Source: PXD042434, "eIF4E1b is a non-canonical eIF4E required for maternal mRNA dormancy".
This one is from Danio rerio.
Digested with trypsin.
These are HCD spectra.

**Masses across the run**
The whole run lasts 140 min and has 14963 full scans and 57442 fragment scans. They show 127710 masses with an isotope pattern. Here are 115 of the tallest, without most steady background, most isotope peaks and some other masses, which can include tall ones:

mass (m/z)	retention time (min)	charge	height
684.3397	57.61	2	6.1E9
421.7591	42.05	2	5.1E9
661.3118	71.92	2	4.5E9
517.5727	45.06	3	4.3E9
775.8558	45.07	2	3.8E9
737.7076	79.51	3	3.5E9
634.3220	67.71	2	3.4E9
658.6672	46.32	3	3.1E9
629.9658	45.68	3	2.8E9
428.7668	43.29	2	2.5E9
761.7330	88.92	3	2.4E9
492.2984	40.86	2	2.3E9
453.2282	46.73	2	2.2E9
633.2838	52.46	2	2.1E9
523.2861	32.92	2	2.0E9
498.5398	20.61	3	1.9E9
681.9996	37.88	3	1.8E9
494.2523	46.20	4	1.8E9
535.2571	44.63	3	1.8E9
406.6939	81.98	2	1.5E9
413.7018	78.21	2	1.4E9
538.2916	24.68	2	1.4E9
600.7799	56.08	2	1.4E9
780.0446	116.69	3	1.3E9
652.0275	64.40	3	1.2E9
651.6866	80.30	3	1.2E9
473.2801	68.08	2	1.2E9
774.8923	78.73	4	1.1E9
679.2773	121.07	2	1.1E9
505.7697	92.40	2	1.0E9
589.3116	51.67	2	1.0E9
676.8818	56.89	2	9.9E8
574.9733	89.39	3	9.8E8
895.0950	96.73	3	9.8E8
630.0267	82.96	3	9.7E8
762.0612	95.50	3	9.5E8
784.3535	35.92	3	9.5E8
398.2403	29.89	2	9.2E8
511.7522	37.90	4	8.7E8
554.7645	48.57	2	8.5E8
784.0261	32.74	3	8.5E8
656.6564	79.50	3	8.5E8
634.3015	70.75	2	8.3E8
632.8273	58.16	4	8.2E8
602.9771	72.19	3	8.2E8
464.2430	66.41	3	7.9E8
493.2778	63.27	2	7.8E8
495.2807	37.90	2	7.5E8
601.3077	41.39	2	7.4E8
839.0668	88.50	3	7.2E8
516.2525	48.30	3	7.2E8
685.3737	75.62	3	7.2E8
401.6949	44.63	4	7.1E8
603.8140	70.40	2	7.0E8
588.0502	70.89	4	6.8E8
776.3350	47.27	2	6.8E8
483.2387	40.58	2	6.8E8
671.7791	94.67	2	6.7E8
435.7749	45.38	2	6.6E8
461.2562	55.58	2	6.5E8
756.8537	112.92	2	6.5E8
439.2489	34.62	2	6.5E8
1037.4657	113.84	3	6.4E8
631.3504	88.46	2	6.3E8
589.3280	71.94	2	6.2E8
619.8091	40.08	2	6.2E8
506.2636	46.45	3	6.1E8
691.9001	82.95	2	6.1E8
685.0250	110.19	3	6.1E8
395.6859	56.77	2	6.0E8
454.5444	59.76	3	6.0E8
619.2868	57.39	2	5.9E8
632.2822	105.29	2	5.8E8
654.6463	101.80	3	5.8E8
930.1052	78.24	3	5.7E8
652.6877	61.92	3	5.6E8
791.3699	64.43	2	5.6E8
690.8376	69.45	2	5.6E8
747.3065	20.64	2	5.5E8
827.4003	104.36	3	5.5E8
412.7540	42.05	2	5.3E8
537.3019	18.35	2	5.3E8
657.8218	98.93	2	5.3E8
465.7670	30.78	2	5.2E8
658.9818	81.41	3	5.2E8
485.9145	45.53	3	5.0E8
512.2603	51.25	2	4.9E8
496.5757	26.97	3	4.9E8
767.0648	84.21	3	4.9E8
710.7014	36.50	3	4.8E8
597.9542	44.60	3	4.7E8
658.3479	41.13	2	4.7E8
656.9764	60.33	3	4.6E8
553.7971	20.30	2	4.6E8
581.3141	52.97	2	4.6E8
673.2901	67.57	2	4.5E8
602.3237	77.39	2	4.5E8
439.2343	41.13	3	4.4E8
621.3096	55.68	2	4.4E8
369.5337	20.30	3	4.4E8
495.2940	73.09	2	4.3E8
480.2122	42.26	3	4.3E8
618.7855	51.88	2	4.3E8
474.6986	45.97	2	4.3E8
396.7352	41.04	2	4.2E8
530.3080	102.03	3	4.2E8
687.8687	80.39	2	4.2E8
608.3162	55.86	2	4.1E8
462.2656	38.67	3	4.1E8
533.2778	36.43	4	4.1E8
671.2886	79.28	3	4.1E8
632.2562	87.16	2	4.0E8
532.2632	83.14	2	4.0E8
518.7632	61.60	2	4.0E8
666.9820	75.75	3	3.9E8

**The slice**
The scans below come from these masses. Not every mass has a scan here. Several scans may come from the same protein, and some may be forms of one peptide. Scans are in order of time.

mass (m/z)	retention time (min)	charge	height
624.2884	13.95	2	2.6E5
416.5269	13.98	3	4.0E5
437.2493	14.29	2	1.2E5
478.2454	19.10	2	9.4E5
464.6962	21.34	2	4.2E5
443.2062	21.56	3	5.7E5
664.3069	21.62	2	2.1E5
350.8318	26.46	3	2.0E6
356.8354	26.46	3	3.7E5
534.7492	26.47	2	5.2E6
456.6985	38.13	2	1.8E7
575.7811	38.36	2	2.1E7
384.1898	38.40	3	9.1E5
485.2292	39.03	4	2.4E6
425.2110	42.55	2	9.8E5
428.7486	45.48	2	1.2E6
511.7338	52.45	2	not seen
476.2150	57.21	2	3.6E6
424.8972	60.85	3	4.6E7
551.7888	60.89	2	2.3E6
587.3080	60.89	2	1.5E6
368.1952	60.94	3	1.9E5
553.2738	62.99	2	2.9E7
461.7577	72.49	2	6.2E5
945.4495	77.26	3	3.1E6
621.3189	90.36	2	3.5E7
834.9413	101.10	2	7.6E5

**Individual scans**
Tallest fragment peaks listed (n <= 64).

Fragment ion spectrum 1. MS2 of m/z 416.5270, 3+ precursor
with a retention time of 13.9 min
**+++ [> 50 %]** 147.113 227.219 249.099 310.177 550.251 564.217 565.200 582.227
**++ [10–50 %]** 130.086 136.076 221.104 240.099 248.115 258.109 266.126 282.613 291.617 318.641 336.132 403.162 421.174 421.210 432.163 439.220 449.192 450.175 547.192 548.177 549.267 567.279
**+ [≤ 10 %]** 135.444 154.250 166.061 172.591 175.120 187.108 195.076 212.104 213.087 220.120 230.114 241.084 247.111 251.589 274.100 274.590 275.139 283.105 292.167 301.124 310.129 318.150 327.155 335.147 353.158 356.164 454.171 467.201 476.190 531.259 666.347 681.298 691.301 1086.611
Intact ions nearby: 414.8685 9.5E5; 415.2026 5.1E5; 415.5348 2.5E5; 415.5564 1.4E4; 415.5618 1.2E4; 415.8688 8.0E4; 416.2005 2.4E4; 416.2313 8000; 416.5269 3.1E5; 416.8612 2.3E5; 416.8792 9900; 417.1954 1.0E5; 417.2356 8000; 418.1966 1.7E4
Labelled peaks: 147.113: y1 +K; 310.177: y2 +Y; 439.220: y3 +E; 567.279: y4 +Q; 666.347: y5 +V; 266.126: b2 +QH; 353.158: b3 +S; 467.201: b4 +N; 582.227: b5 +D; 291.617: b5²⁺; 681.298: b6 +V; 130.086: y1-NH3; 292.167: y2-H2O; 421.210: y3-H2O; 549.267: y4-H2O; 550.251: y4-NH3; 275.139: y4-H2O²⁺; 248.115: b2-H2O; 249.099: b2-NH3; 335.147: b3-H2O; 336.132: b3-NH3; 449.192: b4-H2O; 450.175: b4-NH3; 564.217: b5-H2O; 565.200: b5-NH3; 282.613: b5-H2O²⁺; 283.105: b5-NH3²⁺; 230.114: QE-CO internal; 240.099: QE-H2O internal; 258.109: QE internal; 403.162: QEY-H2O internal; 421.174: QEY internal; 454.171: HSND internal; 136.076: imm Y
Proposed sequence: QHSNDVQEYK (99%)

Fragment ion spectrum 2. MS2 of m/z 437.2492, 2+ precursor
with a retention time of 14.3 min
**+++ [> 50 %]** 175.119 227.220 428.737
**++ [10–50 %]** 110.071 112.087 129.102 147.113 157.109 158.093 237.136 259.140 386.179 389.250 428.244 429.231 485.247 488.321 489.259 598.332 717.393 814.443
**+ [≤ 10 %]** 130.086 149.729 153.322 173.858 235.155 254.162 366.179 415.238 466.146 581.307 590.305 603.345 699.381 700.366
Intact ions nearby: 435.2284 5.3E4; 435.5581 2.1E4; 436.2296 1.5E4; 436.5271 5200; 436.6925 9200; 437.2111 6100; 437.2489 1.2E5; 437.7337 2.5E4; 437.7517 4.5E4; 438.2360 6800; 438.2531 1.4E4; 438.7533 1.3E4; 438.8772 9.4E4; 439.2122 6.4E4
Labelled peaks: 175.119: y1 +R; 389.250: y3 +LT; 488.321: y4 +V; 603.345: y5 +D; 717.393: y6 +N; 386.179: b3 +RND; 485.247: b4 +V; 598.332: b5 +L; 699.381: b6 +T; 157.109: y1-H2O; 158.093: y1-NH3; 259.140: y2-NH3; 700.366: y6-NH3; 581.307: b5-NH3; 428.244: parent-H2O²⁺; 428.737: parent-NH3²⁺; 112.087: imm R-NH3
Proposed sequence: RNDVLTR (99%)

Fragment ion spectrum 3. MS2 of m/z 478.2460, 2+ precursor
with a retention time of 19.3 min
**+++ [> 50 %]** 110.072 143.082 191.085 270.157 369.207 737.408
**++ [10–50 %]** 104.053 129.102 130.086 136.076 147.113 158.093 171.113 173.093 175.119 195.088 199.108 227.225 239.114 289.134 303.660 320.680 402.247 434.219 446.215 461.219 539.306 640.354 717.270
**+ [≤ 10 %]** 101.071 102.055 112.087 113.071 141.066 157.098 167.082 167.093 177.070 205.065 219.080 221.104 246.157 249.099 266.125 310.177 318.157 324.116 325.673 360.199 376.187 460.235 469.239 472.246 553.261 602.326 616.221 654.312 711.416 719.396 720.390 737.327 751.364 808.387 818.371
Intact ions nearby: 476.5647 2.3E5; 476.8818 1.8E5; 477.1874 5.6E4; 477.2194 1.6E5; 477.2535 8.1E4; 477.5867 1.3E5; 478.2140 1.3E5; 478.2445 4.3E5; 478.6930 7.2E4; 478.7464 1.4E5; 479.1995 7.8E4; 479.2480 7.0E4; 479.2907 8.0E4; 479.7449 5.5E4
Labelled peaks: 175.119: y1 +R; 402.247: y4 +GIG; 539.306: y5 +H; 270.157: y5²⁺; 640.354: y6 +T; 320.680: y6²⁺; 737.408: y7 +P; 369.207: y7²⁺; 219.080: b2 +SM; 158.093: y1-NH3; 719.396: y7-H2O; 360.199: y7-H2O²⁺; 191.085: a2; 469.239: parent-H2O²⁺; 167.093: HG-CO internal; 171.113: GI internal; 195.088: HG internal; 199.108: PT internal; 221.104: TH-H2O internal; 239.114: TH internal; 104.053: imm M; 110.072: imm H; 112.087: imm R-NH3
Proposed sequence: SMPTHGIGR (65%)

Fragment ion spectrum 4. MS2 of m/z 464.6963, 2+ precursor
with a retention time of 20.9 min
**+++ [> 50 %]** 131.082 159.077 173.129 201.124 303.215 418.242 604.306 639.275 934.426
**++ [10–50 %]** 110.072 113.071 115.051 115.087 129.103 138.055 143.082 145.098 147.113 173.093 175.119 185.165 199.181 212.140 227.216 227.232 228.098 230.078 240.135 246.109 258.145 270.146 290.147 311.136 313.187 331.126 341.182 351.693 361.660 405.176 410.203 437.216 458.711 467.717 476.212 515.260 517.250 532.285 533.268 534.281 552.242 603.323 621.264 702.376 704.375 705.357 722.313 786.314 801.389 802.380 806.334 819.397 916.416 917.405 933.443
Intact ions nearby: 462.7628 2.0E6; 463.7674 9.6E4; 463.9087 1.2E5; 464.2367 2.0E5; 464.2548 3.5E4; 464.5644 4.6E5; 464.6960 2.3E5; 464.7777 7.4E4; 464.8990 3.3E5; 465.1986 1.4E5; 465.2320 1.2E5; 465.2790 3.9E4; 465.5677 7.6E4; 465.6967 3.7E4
Labelled peaks: 175.119: y1 +R; 290.147: y2 +D; 437.216: y3 +F; 552.242: y4 +D; 639.275: y5 +S; 786.314: y6 +M(ox); 143.082: b2 +AA; 621.264: y5-H2O; 311.136: y5-H2O²⁺; 722.313: y6-CH4SO; 115.087: a2
Proposed sequence: AAM(ox)SDFDR (99%)

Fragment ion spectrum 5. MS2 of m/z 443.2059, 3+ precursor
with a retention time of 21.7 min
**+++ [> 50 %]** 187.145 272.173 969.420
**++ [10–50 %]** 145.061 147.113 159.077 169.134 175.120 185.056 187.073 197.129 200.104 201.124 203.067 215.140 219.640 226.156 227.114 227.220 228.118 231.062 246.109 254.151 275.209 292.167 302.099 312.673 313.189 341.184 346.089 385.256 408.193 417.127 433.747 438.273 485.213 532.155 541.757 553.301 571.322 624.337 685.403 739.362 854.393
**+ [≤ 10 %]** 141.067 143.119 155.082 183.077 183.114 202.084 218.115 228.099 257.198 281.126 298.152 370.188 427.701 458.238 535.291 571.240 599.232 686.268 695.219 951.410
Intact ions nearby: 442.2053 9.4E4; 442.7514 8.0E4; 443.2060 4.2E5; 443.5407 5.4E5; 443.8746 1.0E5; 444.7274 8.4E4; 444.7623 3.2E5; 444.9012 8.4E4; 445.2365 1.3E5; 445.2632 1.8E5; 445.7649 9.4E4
Labelled peaks: 147.113: y1 +K; 275.209: y2 +K; 438.273: y3 +Y; 219.640: y3²⁺; 553.301: y4 +D; 624.337: y5 +A; 312.673: y5²⁺; 739.362: y6 +D; 370.188: y6²⁺; 854.393: y7 +D; 427.701: y7²⁺; 969.420: y8 +D; 485.213: y8²⁺; 541.757: y9²⁺ +I; 145.061: b2 +SG; 246.109: b3 +T; 257.198: y2-H2O; 535.291: y4-H2O; 951.410: y8-H2O; 228.099: b3-H2O; 341.184: b4-H2O; 571.240: b6-H2O; 686.268: b7-H2O; 218.115: a3; 141.067: GT-H2O internal; 159.077: GT internal; 187.073: DA internal; 187.145: TI-CO internal; 197.129: TI-H2O internal; 203.067: DD-CO internal; 215.140: TI internal; 231.062: DD internal; 292.167: YK internal; 302.099: DDA internal; 346.089: DDD internal; 417.127: DDDA internal
Proposed sequence: SGTIDDDADYKK (99%)

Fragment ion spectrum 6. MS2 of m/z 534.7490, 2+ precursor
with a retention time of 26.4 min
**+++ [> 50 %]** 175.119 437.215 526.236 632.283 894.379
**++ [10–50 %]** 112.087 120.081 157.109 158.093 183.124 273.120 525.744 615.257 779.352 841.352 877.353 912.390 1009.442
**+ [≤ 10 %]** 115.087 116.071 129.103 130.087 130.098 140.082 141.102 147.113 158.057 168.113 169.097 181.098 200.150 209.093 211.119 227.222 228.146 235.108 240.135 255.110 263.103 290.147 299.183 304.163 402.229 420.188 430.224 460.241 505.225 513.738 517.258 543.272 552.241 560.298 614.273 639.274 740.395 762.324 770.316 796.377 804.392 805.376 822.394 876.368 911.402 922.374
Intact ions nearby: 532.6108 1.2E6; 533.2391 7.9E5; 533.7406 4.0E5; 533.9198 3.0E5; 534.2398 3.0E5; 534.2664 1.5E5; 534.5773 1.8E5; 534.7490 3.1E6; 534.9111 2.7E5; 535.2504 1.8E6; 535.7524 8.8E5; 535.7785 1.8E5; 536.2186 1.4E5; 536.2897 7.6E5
Against scan 4, this peptide measures about 140.11 Da heavier. Shared peaks include scan 4's y1, y2, y3, y4 and y5.
Labelled peaks: 175.119: y1 +R; 290.147: y2 +D; 437.215: y3 +F; 552.241: y4 +D; 639.274: y5 +S; 770.316: y6 +M; 841.352: y7 +A; 912.390: y8 +A; 228.146: b2 +RA; 299.183: b3 +A; 430.224: b4 +M; 517.258: b5 +S; 632.283: b6 +D; 779.352: b7 +F; 894.379: b8 +D; 157.109: y1-H2O; 158.093: y1-NH3; 273.120: y2-NH3; 420.188: y3-NH3; 211.119: b2-NH3; 614.273: b6-H2O; 615.257: b6-NH3; 762.324: b7-NH3; 876.368: b8-H2O; 877.353: b8-NH3; 200.150: a2; 402.229: a4; 525.744: parent-H2O²⁺; 526.236: parent-NH3²⁺; 235.108: DF-CO internal; 263.103: DF internal; 112.087: imm R-NH3; 120.081: imm F
Proposed sequence: RAAMSDFDR (99%)

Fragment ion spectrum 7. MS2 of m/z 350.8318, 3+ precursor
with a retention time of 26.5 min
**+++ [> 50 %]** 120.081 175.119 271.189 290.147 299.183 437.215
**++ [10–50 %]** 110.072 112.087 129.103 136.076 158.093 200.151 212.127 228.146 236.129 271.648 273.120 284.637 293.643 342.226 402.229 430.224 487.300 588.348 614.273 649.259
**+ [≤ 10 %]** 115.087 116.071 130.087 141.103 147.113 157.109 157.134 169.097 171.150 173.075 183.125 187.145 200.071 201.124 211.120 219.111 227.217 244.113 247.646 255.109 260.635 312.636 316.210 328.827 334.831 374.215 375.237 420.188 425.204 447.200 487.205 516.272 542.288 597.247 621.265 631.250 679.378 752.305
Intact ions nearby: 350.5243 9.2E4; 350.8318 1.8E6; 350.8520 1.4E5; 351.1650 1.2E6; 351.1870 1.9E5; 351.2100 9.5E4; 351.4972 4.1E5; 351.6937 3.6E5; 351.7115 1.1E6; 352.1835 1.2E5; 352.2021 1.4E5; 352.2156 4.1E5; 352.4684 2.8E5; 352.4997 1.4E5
Compared with scan 6, this peptide measures about 18.01 Da lighter. Recurring here: that scan's b2, b3, b4, y1, y2 and y3. Shifted by that mass: scan 6's b6 to 614.273, y5 to 621.265, y6 to 752.305.
Labelled peaks: 175.119: y1 +R; 290.147: y2 +D; 437.215: y3 +F; 219.111: y3²⁺; 621.265: y5 +S(-h2o)D; 752.305: y6 +M; 228.146: b2 +RA; 299.183: b3 +A; 430.224: b4 +M; 614.273: b6 +S(-h2o)D; 157.109: y1-H2O; 158.093: y1-NH3; 273.120: y2-NH3; 420.188: y3-NH3; 211.120: b2-NH3; 597.247: b6-NH3; 200.151: a2; 271.189: a3; 402.229: a4; 112.087: imm R-NH3; 120.081: imm F
Proposed sequence: RAAMS(-h2o)DFDR (50%); alternatively RAAMSD(-h2o)FDR (40%)

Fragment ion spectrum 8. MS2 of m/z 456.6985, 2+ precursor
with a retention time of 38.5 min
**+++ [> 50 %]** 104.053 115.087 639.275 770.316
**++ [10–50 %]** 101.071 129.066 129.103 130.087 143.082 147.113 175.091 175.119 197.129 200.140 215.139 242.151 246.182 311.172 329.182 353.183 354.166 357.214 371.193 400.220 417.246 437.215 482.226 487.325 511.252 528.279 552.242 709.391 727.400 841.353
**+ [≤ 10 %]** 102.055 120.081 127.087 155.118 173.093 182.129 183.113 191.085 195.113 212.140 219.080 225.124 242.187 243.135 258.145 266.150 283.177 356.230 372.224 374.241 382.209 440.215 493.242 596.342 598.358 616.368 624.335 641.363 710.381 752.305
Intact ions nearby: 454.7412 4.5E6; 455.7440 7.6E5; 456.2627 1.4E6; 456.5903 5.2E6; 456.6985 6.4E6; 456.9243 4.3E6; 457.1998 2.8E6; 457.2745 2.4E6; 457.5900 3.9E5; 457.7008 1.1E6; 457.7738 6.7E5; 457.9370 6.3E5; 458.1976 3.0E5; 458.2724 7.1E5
Compared with scan 4, the neutral mass is about 16.00 Da lighter. The peaks in common include that scan's b2, y1, y3, y4 and y5. Shifted by that mass: that scan's y6 to 770.316.
Labelled peaks: 175.119: y1 +R; 437.215: y3 +FD; 552.242: y4 +D; 639.275: y5 +S; 770.316: y6 +M; 841.353: y7 +A; 143.082: b2 +AA; 752.305: y6-H2O; 115.087: a2; 191.085: MS-CO internal; 219.080: MS internal; 104.053: imm M; 120.081: imm F
Proposed sequence: AAMSDFDR (99%)

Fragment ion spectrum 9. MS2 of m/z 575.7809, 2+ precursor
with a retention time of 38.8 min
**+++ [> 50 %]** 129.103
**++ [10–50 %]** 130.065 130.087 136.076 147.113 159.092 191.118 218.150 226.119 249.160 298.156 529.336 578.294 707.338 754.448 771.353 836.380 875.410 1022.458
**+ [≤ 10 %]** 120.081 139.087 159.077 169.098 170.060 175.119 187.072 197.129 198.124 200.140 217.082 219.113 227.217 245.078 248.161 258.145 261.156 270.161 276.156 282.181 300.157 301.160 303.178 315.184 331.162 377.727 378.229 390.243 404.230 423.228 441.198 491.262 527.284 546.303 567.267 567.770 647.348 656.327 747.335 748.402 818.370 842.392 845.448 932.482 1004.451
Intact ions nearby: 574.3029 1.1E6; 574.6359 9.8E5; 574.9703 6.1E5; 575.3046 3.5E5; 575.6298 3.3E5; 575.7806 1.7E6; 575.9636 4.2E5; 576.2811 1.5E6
Labelled peaks: 147.113: y1 +K; 218.150: y2 +A; 404.230: y3 +W; 491.262: y4 +S; 578.294: y5 +S; 707.338: y6 +E; 836.380: y7 +E; 1022.458: y8 +W; 315.184: b2 +KW; 747.335: b6; 1004.451: b8 +WA; 129.103: y1-H2O; 130.087: y1-NH3; 200.140: y2-H2O; 818.370: y7-H2O; 298.156: b2-NH3; 567.267: parent-NH3²⁺; 159.092: imm W; 567.770: parent-NH3²⁺ M+1
Proposed sequence: KWEESSWAK (99%)
Probably mixed in: AFSPTTVNTGR/2 at m/z 575.80, with 175.119: y1; 219.113: b2; 546.303: y5; 647.348: y6; 748.402: y7; 845.448: y8; 932.482: y9

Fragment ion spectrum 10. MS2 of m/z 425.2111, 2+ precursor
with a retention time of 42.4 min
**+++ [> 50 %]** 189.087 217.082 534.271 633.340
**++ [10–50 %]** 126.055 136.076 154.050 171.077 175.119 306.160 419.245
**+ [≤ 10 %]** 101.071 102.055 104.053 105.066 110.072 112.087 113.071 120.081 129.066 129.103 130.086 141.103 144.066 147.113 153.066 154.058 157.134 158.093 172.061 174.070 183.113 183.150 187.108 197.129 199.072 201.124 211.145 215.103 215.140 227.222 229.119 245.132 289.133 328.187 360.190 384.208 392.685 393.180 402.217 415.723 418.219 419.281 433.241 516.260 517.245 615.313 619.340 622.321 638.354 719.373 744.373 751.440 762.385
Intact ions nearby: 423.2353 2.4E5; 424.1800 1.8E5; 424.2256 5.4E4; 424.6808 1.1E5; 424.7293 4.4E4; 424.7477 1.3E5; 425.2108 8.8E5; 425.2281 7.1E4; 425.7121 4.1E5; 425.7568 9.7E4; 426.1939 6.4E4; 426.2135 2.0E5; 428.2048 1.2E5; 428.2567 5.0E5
Labelled peaks: 175.119: y1 +R; 306.160: y2 +M; 419.245: y3 +L; 534.271: y4 +D; 633.340: y5 +V; 762.385: y6 +E; 217.082: b2 +SE; 158.093: y1-NH3; 289.133: y2-NH3; 402.217: y3-NH3; 516.260: y4-H2O; 517.245: y4-NH3; 744.373: y6-H2O; 199.072: b2-H2O; 189.087: a2; 187.108: VD-CO internal; 201.124: EV-CO internal; 215.103: VD internal; 229.119: EV internal; 245.132: LM internal; 328.187: VDL internal; 102.055: imm E; 104.053: imm M; 112.087: imm R-NH3
Proposed sequence: SEVDLMR (99%)

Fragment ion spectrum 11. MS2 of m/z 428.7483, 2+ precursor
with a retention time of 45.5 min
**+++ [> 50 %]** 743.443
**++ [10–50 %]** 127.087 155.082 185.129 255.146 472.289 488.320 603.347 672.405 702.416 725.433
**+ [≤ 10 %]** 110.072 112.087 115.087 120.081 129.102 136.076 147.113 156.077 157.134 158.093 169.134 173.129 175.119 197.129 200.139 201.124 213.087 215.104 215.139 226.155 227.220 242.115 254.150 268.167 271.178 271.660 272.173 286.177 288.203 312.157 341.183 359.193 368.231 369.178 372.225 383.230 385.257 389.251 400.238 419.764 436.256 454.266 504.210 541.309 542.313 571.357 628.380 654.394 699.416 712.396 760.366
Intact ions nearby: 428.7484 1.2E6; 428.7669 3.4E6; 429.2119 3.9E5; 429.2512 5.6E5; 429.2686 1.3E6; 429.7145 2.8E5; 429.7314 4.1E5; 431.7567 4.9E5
Labelled peaks: 175.119: y1 +R; 288.203: y2 +L; 389.251: y3 +T; 488.320: y4 +V; 603.347: y5 +D; 702.416: y6 +V; 400.238: y7²⁺ +P; 155.082: b2 +GP; 254.150: b3 +V; 369.178: b4 +D; 158.093: y1-NH3; 271.178: y2-NH3; 372.225: y3-NH3; 127.087: a2; 226.155: a3; 341.183: a4; 312.157: PVD internal; 112.087: imm R-NH3
Proposed sequence: GPVDVTLR (99%)

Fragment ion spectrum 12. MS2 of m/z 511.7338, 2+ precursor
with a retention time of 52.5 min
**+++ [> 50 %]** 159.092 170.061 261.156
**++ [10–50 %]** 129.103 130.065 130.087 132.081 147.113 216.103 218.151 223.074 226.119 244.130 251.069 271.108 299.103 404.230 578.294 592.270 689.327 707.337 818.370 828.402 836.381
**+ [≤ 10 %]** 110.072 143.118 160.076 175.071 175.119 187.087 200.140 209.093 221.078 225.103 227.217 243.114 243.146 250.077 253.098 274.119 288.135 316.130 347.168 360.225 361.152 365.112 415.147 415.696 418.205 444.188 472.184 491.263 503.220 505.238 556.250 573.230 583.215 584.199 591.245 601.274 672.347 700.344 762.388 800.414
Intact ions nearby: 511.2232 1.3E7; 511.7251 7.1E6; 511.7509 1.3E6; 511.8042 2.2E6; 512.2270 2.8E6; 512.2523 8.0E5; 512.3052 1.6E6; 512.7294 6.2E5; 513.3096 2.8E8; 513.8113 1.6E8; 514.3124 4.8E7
Compared with scan 9, this peptide measures about 128.09 Da lighter. Shared peaks include scan 9's y1, y2, y3, y4, y5, y6 and y7.
Labelled peaks: 147.113: y1 +K; 218.151: y2 +A; 404.230: y3 +W; 491.263: y4 +S; 578.294: y5 +S; 707.337: y6 +E; 836.381: y7 +E; 316.130: b2 +WE; 129.103: y1-H2O; 130.087: y1-NH3; 200.140: y2-H2O; 689.327: y6-H2O; 818.370: y7-H2O; 288.135: a2; 503.220: parent-NH3²⁺; 361.152: SSW internal; 159.092: imm W
Proposed sequence: WEESSWAK (99%)

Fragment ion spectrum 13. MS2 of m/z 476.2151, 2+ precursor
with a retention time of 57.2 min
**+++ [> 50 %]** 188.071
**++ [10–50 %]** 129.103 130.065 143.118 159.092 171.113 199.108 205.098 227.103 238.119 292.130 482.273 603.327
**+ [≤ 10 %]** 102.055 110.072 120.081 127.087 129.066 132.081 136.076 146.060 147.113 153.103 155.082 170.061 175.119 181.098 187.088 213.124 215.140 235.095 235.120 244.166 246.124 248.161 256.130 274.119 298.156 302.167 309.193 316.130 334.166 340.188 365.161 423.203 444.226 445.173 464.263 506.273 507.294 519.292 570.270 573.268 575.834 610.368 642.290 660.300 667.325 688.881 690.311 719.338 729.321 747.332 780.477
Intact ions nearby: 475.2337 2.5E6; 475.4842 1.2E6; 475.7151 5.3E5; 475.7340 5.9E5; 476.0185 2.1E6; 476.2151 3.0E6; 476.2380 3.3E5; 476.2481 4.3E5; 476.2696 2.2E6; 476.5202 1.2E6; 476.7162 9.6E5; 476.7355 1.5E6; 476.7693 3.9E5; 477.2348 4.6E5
Against scan 9, this peptide measures about 199.13 Da lighter. Recurring here: that scan's b6. Shifted by that mass: scan 9's y3 to 205.098 (y1 here), y4 to 292.130 (y2 here).
Labelled peaks: 205.098: y1 +W; 292.130: y2 +S; 444.226: b3 +KWE; 573.268: b4 +E; 660.300: b5 +S; 747.332: b6 +S; 187.088: y1-H2O; 274.119: y2-H2O; 298.156: b2-NH3; 642.290: b5-H2O; 729.321: b6-H2O; 365.161: b6-H2O²⁺; 719.338: a6; 445.173: WEE internal; 102.055: imm E; 159.092: imm W
Proposed sequence: KWEESSW (95%)

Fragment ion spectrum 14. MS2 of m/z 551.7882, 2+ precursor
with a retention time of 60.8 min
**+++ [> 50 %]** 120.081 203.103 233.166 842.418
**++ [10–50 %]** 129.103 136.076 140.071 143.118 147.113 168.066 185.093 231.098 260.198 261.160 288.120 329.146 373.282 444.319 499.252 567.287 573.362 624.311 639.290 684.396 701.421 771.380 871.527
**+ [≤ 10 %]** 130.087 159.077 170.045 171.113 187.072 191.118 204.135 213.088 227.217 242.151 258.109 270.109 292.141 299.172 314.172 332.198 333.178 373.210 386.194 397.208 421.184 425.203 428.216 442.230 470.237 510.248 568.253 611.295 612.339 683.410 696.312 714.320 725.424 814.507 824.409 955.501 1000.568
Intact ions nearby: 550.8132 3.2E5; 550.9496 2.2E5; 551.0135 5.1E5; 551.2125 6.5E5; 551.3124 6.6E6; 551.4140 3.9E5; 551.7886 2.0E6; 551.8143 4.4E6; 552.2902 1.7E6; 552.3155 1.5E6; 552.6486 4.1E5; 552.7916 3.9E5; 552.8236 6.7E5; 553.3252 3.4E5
Labelled peaks: 147.113: y1 +K; 204.135: y2 +G; 333.178: y3 +E; 470.237: y4 +H; 567.287: y5 +P; 624.311: y6 +G; 771.380: y7 +F; 386.194: y7²⁺; 842.418: y8 +A; 955.501: y9 +I; 261.160: b2 +FI; 332.198: b3 +A; 129.103: y1-H2O; 130.087: y1-NH3; 824.409: y8-H2O; 233.166: a2; 292.141: GPH internal; 421.184: GPHE internal; 120.081: imm F
Proposed sequence: FIAFGPHEGK (99%)

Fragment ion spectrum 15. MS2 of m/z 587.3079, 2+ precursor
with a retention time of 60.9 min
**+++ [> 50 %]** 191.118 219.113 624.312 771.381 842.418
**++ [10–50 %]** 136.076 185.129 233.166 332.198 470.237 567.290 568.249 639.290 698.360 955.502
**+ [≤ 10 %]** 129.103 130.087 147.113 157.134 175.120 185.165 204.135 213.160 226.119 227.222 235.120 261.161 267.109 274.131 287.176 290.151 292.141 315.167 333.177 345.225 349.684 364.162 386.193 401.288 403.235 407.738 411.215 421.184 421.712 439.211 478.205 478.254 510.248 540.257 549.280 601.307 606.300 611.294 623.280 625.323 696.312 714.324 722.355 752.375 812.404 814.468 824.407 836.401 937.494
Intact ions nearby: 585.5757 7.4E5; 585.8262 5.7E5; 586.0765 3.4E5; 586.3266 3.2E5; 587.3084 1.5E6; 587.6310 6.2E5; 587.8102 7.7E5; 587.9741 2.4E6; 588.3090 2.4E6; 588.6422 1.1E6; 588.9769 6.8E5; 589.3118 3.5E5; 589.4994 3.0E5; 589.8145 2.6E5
Relative to scan 14, the neutral mass is about 71.04 Da heavier. The two peak together, so the shorter may have broken off the longer in the ion source. The peaks in common include that scan's y3, y4, y5, y6, y7, y7²⁺, y8 and y9. Moved by the same mass: that scan's b2 to 332.198 (b3 here), b3 to 403.235 (b4 here).
Labelled peaks: 147.113: y1 +K; 204.135: y2 +G; 333.177: y3 +E; 470.237: y4 +H; 567.290: y5 +P; 624.312: y6 +G; 771.381: y7 +F; 386.193: y7²⁺; 842.418: y8 +A; 421.712: y8²⁺; 955.502: y9 +I; 478.254: y9²⁺; 219.113: b2 +AF; 332.198: b3 +I; 403.235: b4 +A; 129.103: y1-H2O; 130.087: y1-NH3; 315.167: y3-H2O; 549.280: y5-H2O; 606.300: y6-H2O; 824.407: y8-H2O; 937.494: y9-H2O; 191.118: a2; 157.134: IA-CO internal; 185.129: IA internal; 233.166: FI-CO internal; 235.120: PH internal; 261.161: FI internal; 267.109: HE internal; 292.141: GPH internal; 364.162: PHE internal; 421.184: GPHE internal; 439.211: FGPH internal
Proposed sequence: AFIAFGPHEGK (99%)

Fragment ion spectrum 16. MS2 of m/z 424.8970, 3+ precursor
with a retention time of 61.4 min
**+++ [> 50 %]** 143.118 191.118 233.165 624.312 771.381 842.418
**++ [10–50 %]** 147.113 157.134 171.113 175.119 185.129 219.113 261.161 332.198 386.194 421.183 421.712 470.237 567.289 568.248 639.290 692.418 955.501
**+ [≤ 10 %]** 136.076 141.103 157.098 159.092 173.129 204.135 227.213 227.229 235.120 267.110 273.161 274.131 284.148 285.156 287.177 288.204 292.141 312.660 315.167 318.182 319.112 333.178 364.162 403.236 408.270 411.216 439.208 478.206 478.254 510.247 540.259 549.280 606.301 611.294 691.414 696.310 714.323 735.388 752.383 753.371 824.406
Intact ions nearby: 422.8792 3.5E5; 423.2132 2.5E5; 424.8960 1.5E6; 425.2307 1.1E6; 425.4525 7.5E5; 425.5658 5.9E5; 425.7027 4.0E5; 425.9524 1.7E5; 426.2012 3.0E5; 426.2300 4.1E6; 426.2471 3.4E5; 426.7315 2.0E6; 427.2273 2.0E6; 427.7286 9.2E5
Against scan 15, this peptide measures about 99.07 Da heavier. Recurring here: that scan's y5, y6, y7, y7²⁺, y8, y8²⁺, y9 and y9²⁺. Moved by the same mass: scan 15's b2 to 318.182 (b3 here).
Labelled peaks: 147.113: y1 +K; 204.135: y2 +G; 333.178: y3 +E; 470.237: y4 +H; 567.289: y5 +P; 284.148: y5²⁺; 624.312: y6 +G; 312.660: y6²⁺; 771.381: y7 +F; 386.194: y7²⁺; 842.418: y8 +A; 421.712: y8²⁺; 955.501: y9 +I; 478.254: y9²⁺; 171.113: b2 +VA; 318.182: b3 +F; 315.167: y3-H2O; 549.280: y5-H2O; 606.301: y6-H2O; 753.371: y7-H2O; 824.406: y8-H2O; 143.118: a2; 157.134: IA-CO internal; 185.129: IA internal; 191.118: AF-CO internal; 219.113: AF internal; 233.165: FI-CO internal; 235.120: PH internal; 261.161: FI internal; 267.110: HE internal; 292.141: GPH internal; 332.198: AFI internal; 364.162: PHE internal; 403.236: AFIA internal; 421.183: GPHE internal; 439.208: FGPH internal
Proposed sequence: VAFIAFGPHEGK (99%)

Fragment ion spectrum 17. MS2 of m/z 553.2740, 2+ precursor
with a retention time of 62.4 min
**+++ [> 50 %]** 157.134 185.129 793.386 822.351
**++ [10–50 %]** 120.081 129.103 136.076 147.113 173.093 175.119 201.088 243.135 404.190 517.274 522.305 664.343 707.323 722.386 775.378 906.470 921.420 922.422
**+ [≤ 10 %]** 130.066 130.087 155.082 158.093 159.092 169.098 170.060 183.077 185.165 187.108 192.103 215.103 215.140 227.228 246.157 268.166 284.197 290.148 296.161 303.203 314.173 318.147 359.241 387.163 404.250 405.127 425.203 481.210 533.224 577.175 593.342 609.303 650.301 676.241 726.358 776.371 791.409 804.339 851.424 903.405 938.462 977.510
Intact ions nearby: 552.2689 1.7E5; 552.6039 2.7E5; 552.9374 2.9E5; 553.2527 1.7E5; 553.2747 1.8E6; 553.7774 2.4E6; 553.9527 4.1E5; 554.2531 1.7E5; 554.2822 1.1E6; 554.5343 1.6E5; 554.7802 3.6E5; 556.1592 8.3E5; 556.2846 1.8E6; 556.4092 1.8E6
Labelled peaks: 147.113: y1 +K; 303.203: y3 +GV; 404.250: y4 +T; 650.301: y6 +PC[+45.9877]; 707.323: y7 +G; 822.351: y8 +D; 921.420: y9 +V; 185.129: b2 +AL; 284.197: b3 +V; 129.103: y1-H2O; 130.087: y1-NH3; 804.339: y8-H2O; 903.405: y9-H2O; 157.134: a2; 405.127: GPC[+45.9877]T internal; 922.422: y9 M+1
Proposed sequence: ALVDGPC[+45.9877]TGVK (90%)

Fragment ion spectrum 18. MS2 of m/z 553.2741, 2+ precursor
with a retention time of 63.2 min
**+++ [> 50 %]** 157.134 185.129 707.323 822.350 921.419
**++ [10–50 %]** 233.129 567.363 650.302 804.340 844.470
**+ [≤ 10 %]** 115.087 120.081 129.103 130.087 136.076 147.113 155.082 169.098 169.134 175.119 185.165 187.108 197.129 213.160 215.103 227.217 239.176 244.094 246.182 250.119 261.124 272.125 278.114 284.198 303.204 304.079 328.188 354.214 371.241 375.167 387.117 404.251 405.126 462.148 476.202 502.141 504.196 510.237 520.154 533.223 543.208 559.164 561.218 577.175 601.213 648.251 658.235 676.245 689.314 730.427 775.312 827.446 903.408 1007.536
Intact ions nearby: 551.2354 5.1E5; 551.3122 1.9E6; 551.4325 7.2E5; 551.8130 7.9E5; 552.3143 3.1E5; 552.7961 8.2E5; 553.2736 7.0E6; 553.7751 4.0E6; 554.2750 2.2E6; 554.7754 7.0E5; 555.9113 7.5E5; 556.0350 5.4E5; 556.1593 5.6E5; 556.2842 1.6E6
The same precursor as scan 17. Shared peaks include that scan's b3, y1, y3, y4, y6, y7, y8 and y9.
Labelled peaks: 147.113: y1 +K; 246.182: y2 +V; 303.204: y3 +G; 404.251: y4 +T; 650.302: y6 +PC[+45.9877]; 707.323: y7 +G; 822.350: y8 +D; 921.419: y9 +V; 185.129: b2 +AL; 284.198: b3 +V; 129.103: y1-H2O; 130.087: y1-NH3; 689.314: y7-H2O; 804.340: y8-H2O; 903.408: y9-H2O; 157.134: a2; 155.082: GP internal; 185.165: LV-CO internal; 187.108: VD-CO internal; 213.160: LV internal; 215.103: VD internal; 272.125: VDG internal; 304.079: GPC[+45.9877] internal; 328.188: LVD internal; 405.126: GPC[+45.9877]T internal; 504.196: PC[+45.9877]TGV internal
Proposed sequence: ALVDGPC[+45.9877]TGVK (90%)

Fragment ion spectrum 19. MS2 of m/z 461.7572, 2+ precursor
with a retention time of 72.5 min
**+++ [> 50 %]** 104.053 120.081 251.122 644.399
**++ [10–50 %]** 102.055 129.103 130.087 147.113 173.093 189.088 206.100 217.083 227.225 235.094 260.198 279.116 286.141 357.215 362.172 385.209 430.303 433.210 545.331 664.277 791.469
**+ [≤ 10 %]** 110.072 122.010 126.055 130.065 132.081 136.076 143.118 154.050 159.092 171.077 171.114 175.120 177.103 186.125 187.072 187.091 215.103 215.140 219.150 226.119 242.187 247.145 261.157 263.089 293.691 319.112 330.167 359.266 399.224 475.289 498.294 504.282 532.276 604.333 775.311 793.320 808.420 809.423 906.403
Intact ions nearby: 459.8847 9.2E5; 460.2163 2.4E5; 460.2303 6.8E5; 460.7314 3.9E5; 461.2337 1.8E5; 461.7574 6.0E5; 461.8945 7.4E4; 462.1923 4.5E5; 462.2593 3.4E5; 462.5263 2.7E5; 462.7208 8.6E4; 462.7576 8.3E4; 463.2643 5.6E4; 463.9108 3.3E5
Labelled peaks: 147.113: y1 +K; 260.198: y2 +L; 359.266: y3 +V; 430.303: y4 +A; 545.331: y5 +D; 644.399: y6 +V; 791.469: y7 +F; 279.116: b2 +MF; 129.103: y1-H2O; 130.087: y1-NH3; 242.187: y2-H2O; 251.122: a2; 143.118: AV-CO internal; 171.114: AV internal; 187.072: DA internal; 215.103: VD internal; 219.150: FV-CO internal; 247.145: FV internal; 286.141: VDA internal; 362.172: FVD internal; 385.209: VDAV internal; 399.224: DAVL internal; 433.210: FVDA internal; 104.053: imm M; 120.081: imm F
Proposed sequence: MFVDAVLK (99%)

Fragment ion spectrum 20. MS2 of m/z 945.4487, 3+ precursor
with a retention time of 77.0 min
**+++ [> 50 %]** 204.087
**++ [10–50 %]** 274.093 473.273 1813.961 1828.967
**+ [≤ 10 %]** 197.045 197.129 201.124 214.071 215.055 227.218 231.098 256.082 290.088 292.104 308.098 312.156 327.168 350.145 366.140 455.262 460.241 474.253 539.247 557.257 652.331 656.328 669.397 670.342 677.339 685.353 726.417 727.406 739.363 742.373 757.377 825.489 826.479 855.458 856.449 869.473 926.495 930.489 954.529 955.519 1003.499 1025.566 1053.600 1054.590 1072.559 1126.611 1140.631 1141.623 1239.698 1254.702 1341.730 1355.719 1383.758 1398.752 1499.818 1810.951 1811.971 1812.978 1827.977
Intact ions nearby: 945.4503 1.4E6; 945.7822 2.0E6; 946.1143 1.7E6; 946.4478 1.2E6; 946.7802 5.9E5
Labelled peaks: no assignments
Proposed sequence: no confident match

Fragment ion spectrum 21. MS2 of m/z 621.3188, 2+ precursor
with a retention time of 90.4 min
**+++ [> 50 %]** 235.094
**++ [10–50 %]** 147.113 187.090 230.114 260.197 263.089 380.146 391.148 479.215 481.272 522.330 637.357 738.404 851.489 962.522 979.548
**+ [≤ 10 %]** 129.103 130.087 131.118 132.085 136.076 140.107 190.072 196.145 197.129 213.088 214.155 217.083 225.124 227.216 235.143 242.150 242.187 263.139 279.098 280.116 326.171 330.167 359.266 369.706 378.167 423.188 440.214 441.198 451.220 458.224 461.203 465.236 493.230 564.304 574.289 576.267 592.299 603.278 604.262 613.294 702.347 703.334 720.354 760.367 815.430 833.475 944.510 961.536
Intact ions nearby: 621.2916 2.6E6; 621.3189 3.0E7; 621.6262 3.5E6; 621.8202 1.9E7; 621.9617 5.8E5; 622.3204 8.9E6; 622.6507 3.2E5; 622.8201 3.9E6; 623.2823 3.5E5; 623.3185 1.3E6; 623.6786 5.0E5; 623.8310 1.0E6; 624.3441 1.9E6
Labelled peaks: 147.113: y1 +K; 260.197: y2 +I; 359.266: y3 +V; 522.330: y4 +Y; 637.357: y5 +D; 738.404: y6 +T; 369.706: y6²⁺; 851.489: y7 +L; 979.548: y8 +Q; 263.089: b2 +C[+45.9877]L; 391.148: b3 +Q; 129.103: y1-H2O; 130.087: y1-NH3; 242.187: y2-H2O; 833.475: y7-H2O; 961.536: y8-H2O; 962.522: y8-NH3; 481.272: y8-H2O²⁺; 235.094: a2; 214.155: LQ-CO internal; 217.083: TD internal; 235.143: YV-CO internal; 242.150: LQ internal; 263.139: YV internal; 279.098: DY internal; 330.167: LTD internal; 378.167: DYV internal; 380.146: TDY internal; 458.224: QLTD internal; 479.215: TDYV internal; 493.230: LTDY internal; 136.076: imm Y
Proposed sequence: C[+45.9877]LQLTDYVIK (90%)

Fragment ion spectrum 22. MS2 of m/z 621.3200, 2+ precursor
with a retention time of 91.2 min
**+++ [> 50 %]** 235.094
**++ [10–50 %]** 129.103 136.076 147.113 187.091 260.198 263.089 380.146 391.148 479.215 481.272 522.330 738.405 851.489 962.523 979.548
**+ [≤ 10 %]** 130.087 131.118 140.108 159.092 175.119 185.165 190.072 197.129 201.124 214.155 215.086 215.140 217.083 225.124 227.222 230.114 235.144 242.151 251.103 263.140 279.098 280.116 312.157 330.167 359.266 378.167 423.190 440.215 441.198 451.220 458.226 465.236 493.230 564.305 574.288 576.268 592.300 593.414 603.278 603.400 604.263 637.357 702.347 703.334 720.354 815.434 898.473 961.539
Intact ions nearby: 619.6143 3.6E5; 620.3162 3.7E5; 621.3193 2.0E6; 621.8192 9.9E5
Same precursor as scan 21. Recurring here: scan 21's y1, y2, y3, y4, y5, y6, y7 and y8.
Labelled peaks: 147.113: y1 +K; 260.198: y2 +I; 359.266: y3 +V; 522.330: y4 +Y; 637.357: y5 +D; 738.405: y6 +T; 851.489: y7 +L; 979.548: y8 +Q; 263.089: b2 +C[+45.9877]L; 391.148: b3 +Q; 129.103: y1-H2O; 130.087: y1-NH3; 961.539: y8-H2O; 962.523: y8-NH3; 481.272: y8-H2O²⁺; 235.094: a2; 197.129: LT-H2O internal; 214.155: LQ-CO internal; 215.140: LT internal; 217.083: TD internal; 235.144: YV-CO internal; 242.151: LQ internal; 251.103: DY-CO internal; 263.140: YV internal; 279.098: DY internal; 312.157: LTD-H2O internal; 330.167: LTD internal; 378.167: DYV internal; 380.146: TDY internal; 458.226: QLTD internal; 479.215: TDYV internal; 493.230: LTDY internal; 136.076: imm Y
Proposed sequence: C[+45.9877]LQLTDYVIK (90%)

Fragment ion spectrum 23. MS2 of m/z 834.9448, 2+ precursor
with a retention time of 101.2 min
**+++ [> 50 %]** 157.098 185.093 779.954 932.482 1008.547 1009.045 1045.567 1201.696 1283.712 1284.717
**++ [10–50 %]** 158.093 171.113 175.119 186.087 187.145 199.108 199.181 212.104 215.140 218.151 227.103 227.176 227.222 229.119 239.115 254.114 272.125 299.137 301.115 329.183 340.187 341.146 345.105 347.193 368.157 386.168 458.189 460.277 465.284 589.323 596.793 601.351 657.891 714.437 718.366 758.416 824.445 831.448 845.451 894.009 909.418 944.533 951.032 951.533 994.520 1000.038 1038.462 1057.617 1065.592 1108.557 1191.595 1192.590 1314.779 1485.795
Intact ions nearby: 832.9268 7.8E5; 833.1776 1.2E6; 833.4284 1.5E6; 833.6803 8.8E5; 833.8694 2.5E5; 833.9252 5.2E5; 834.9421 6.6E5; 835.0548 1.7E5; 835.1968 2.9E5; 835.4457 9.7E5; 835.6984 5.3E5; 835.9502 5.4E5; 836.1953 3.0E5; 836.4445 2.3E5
Labelled peaks: 218.151: y2 +AK; 347.193: y3 +E; 460.277: y4 +I; 589.323: y5 +E; 718.366: y6 +E; 831.448: y7 +L; 944.533: y8 +L; 1057.617: y9 +I; 1283.712: y11 +PE; 185.093: b2 +SP; 272.125: b3 +S; 386.168: b4 +N; 329.183: y3-H2O; 254.114: b3-H2O; 368.157: b4-H2O; 1191.595: b11-H2O; 157.098: a2; 299.137: PSN internal; 340.187: PEI internal; 341.146: NPE internal; 1192.590: b11-H2O M+1; 1284.717: y11 M+1
Proposed sequence: SPSNPEILLEEIEAK (90%)

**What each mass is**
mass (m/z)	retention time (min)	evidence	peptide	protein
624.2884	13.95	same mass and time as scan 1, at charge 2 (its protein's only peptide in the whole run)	QHSNDVQEYK	ndufc1 (rests on one peptide)
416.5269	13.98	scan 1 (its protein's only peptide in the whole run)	QHSNDVQEYK	ndufc1 (rests on one peptide)
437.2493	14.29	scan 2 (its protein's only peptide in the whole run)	RNDVLTR	rabl3 (rests on one peptide)
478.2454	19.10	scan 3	SMPTHGIGR (uncertain)	mrpl48, if the peptide is right
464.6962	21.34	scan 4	AAM(ox)SDFDR	rpl14
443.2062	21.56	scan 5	SGTIDDDADYKK	upf3b
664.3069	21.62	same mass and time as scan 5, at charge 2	SGTIDDDADYKK	upf3b
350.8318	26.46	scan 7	RAAMS(-h2o)DFDR (site uncertain)	rpl14
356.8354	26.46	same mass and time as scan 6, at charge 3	RAAMSDFDR	rpl14
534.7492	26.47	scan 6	RAAMSDFDR	rpl14
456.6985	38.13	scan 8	AAMSDFDR	rpl14
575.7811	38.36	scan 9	KWEESSWAK	rpl14
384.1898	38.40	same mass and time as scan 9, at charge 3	KWEESSWAK	rpl14
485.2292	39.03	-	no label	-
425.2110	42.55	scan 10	SEVDLMR	gmpr2
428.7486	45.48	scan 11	GPVDVTLR	gmpr2
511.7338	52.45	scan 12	WEESSWAK	rpl14
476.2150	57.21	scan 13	KWEESSW	rpl14
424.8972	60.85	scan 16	VAFIAFGPHEGK	rpl14
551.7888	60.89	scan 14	FIAFGPHEGK	rpl14
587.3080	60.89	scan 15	AFIAFGPHEGK	rpl14
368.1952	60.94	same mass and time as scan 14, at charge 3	FIAFGPHEGK	rpl14
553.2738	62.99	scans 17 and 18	ALVDGPC[+45.9877]TGVK	rpl14
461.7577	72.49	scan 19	MFVDAVLK	mrpl48
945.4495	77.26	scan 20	no label	-
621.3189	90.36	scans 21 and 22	C[+45.9877]LQLTDYVIK	rpl14
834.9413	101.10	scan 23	SPSNPEILLEEIEAK	upf3b

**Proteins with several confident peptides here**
- Scans 4, 6, 7, 8, 9, 12, 13, 14, 15, 16, 17, 18, 21 and 22: 10 peptides of Large ribosomal subunit protein eL14 (rpl14, Q6DRN7). These scans cover residues 12-23, 36-46, 54-63, 85-93 and 101-109 of its 139 residues.
- Scans 5 and 23: 2 peptides of Regulator of nonsense transcripts 3B (upf3b, F1QNX7). These scans cover residues 137-148 and 160-174 of its 467 residues.
- Scans 10 and 11: 2 peptides of GMP reductase (gmpr2, Q1RLT1). These scans cover residues 28-34 and 299-306 of its 348 residues.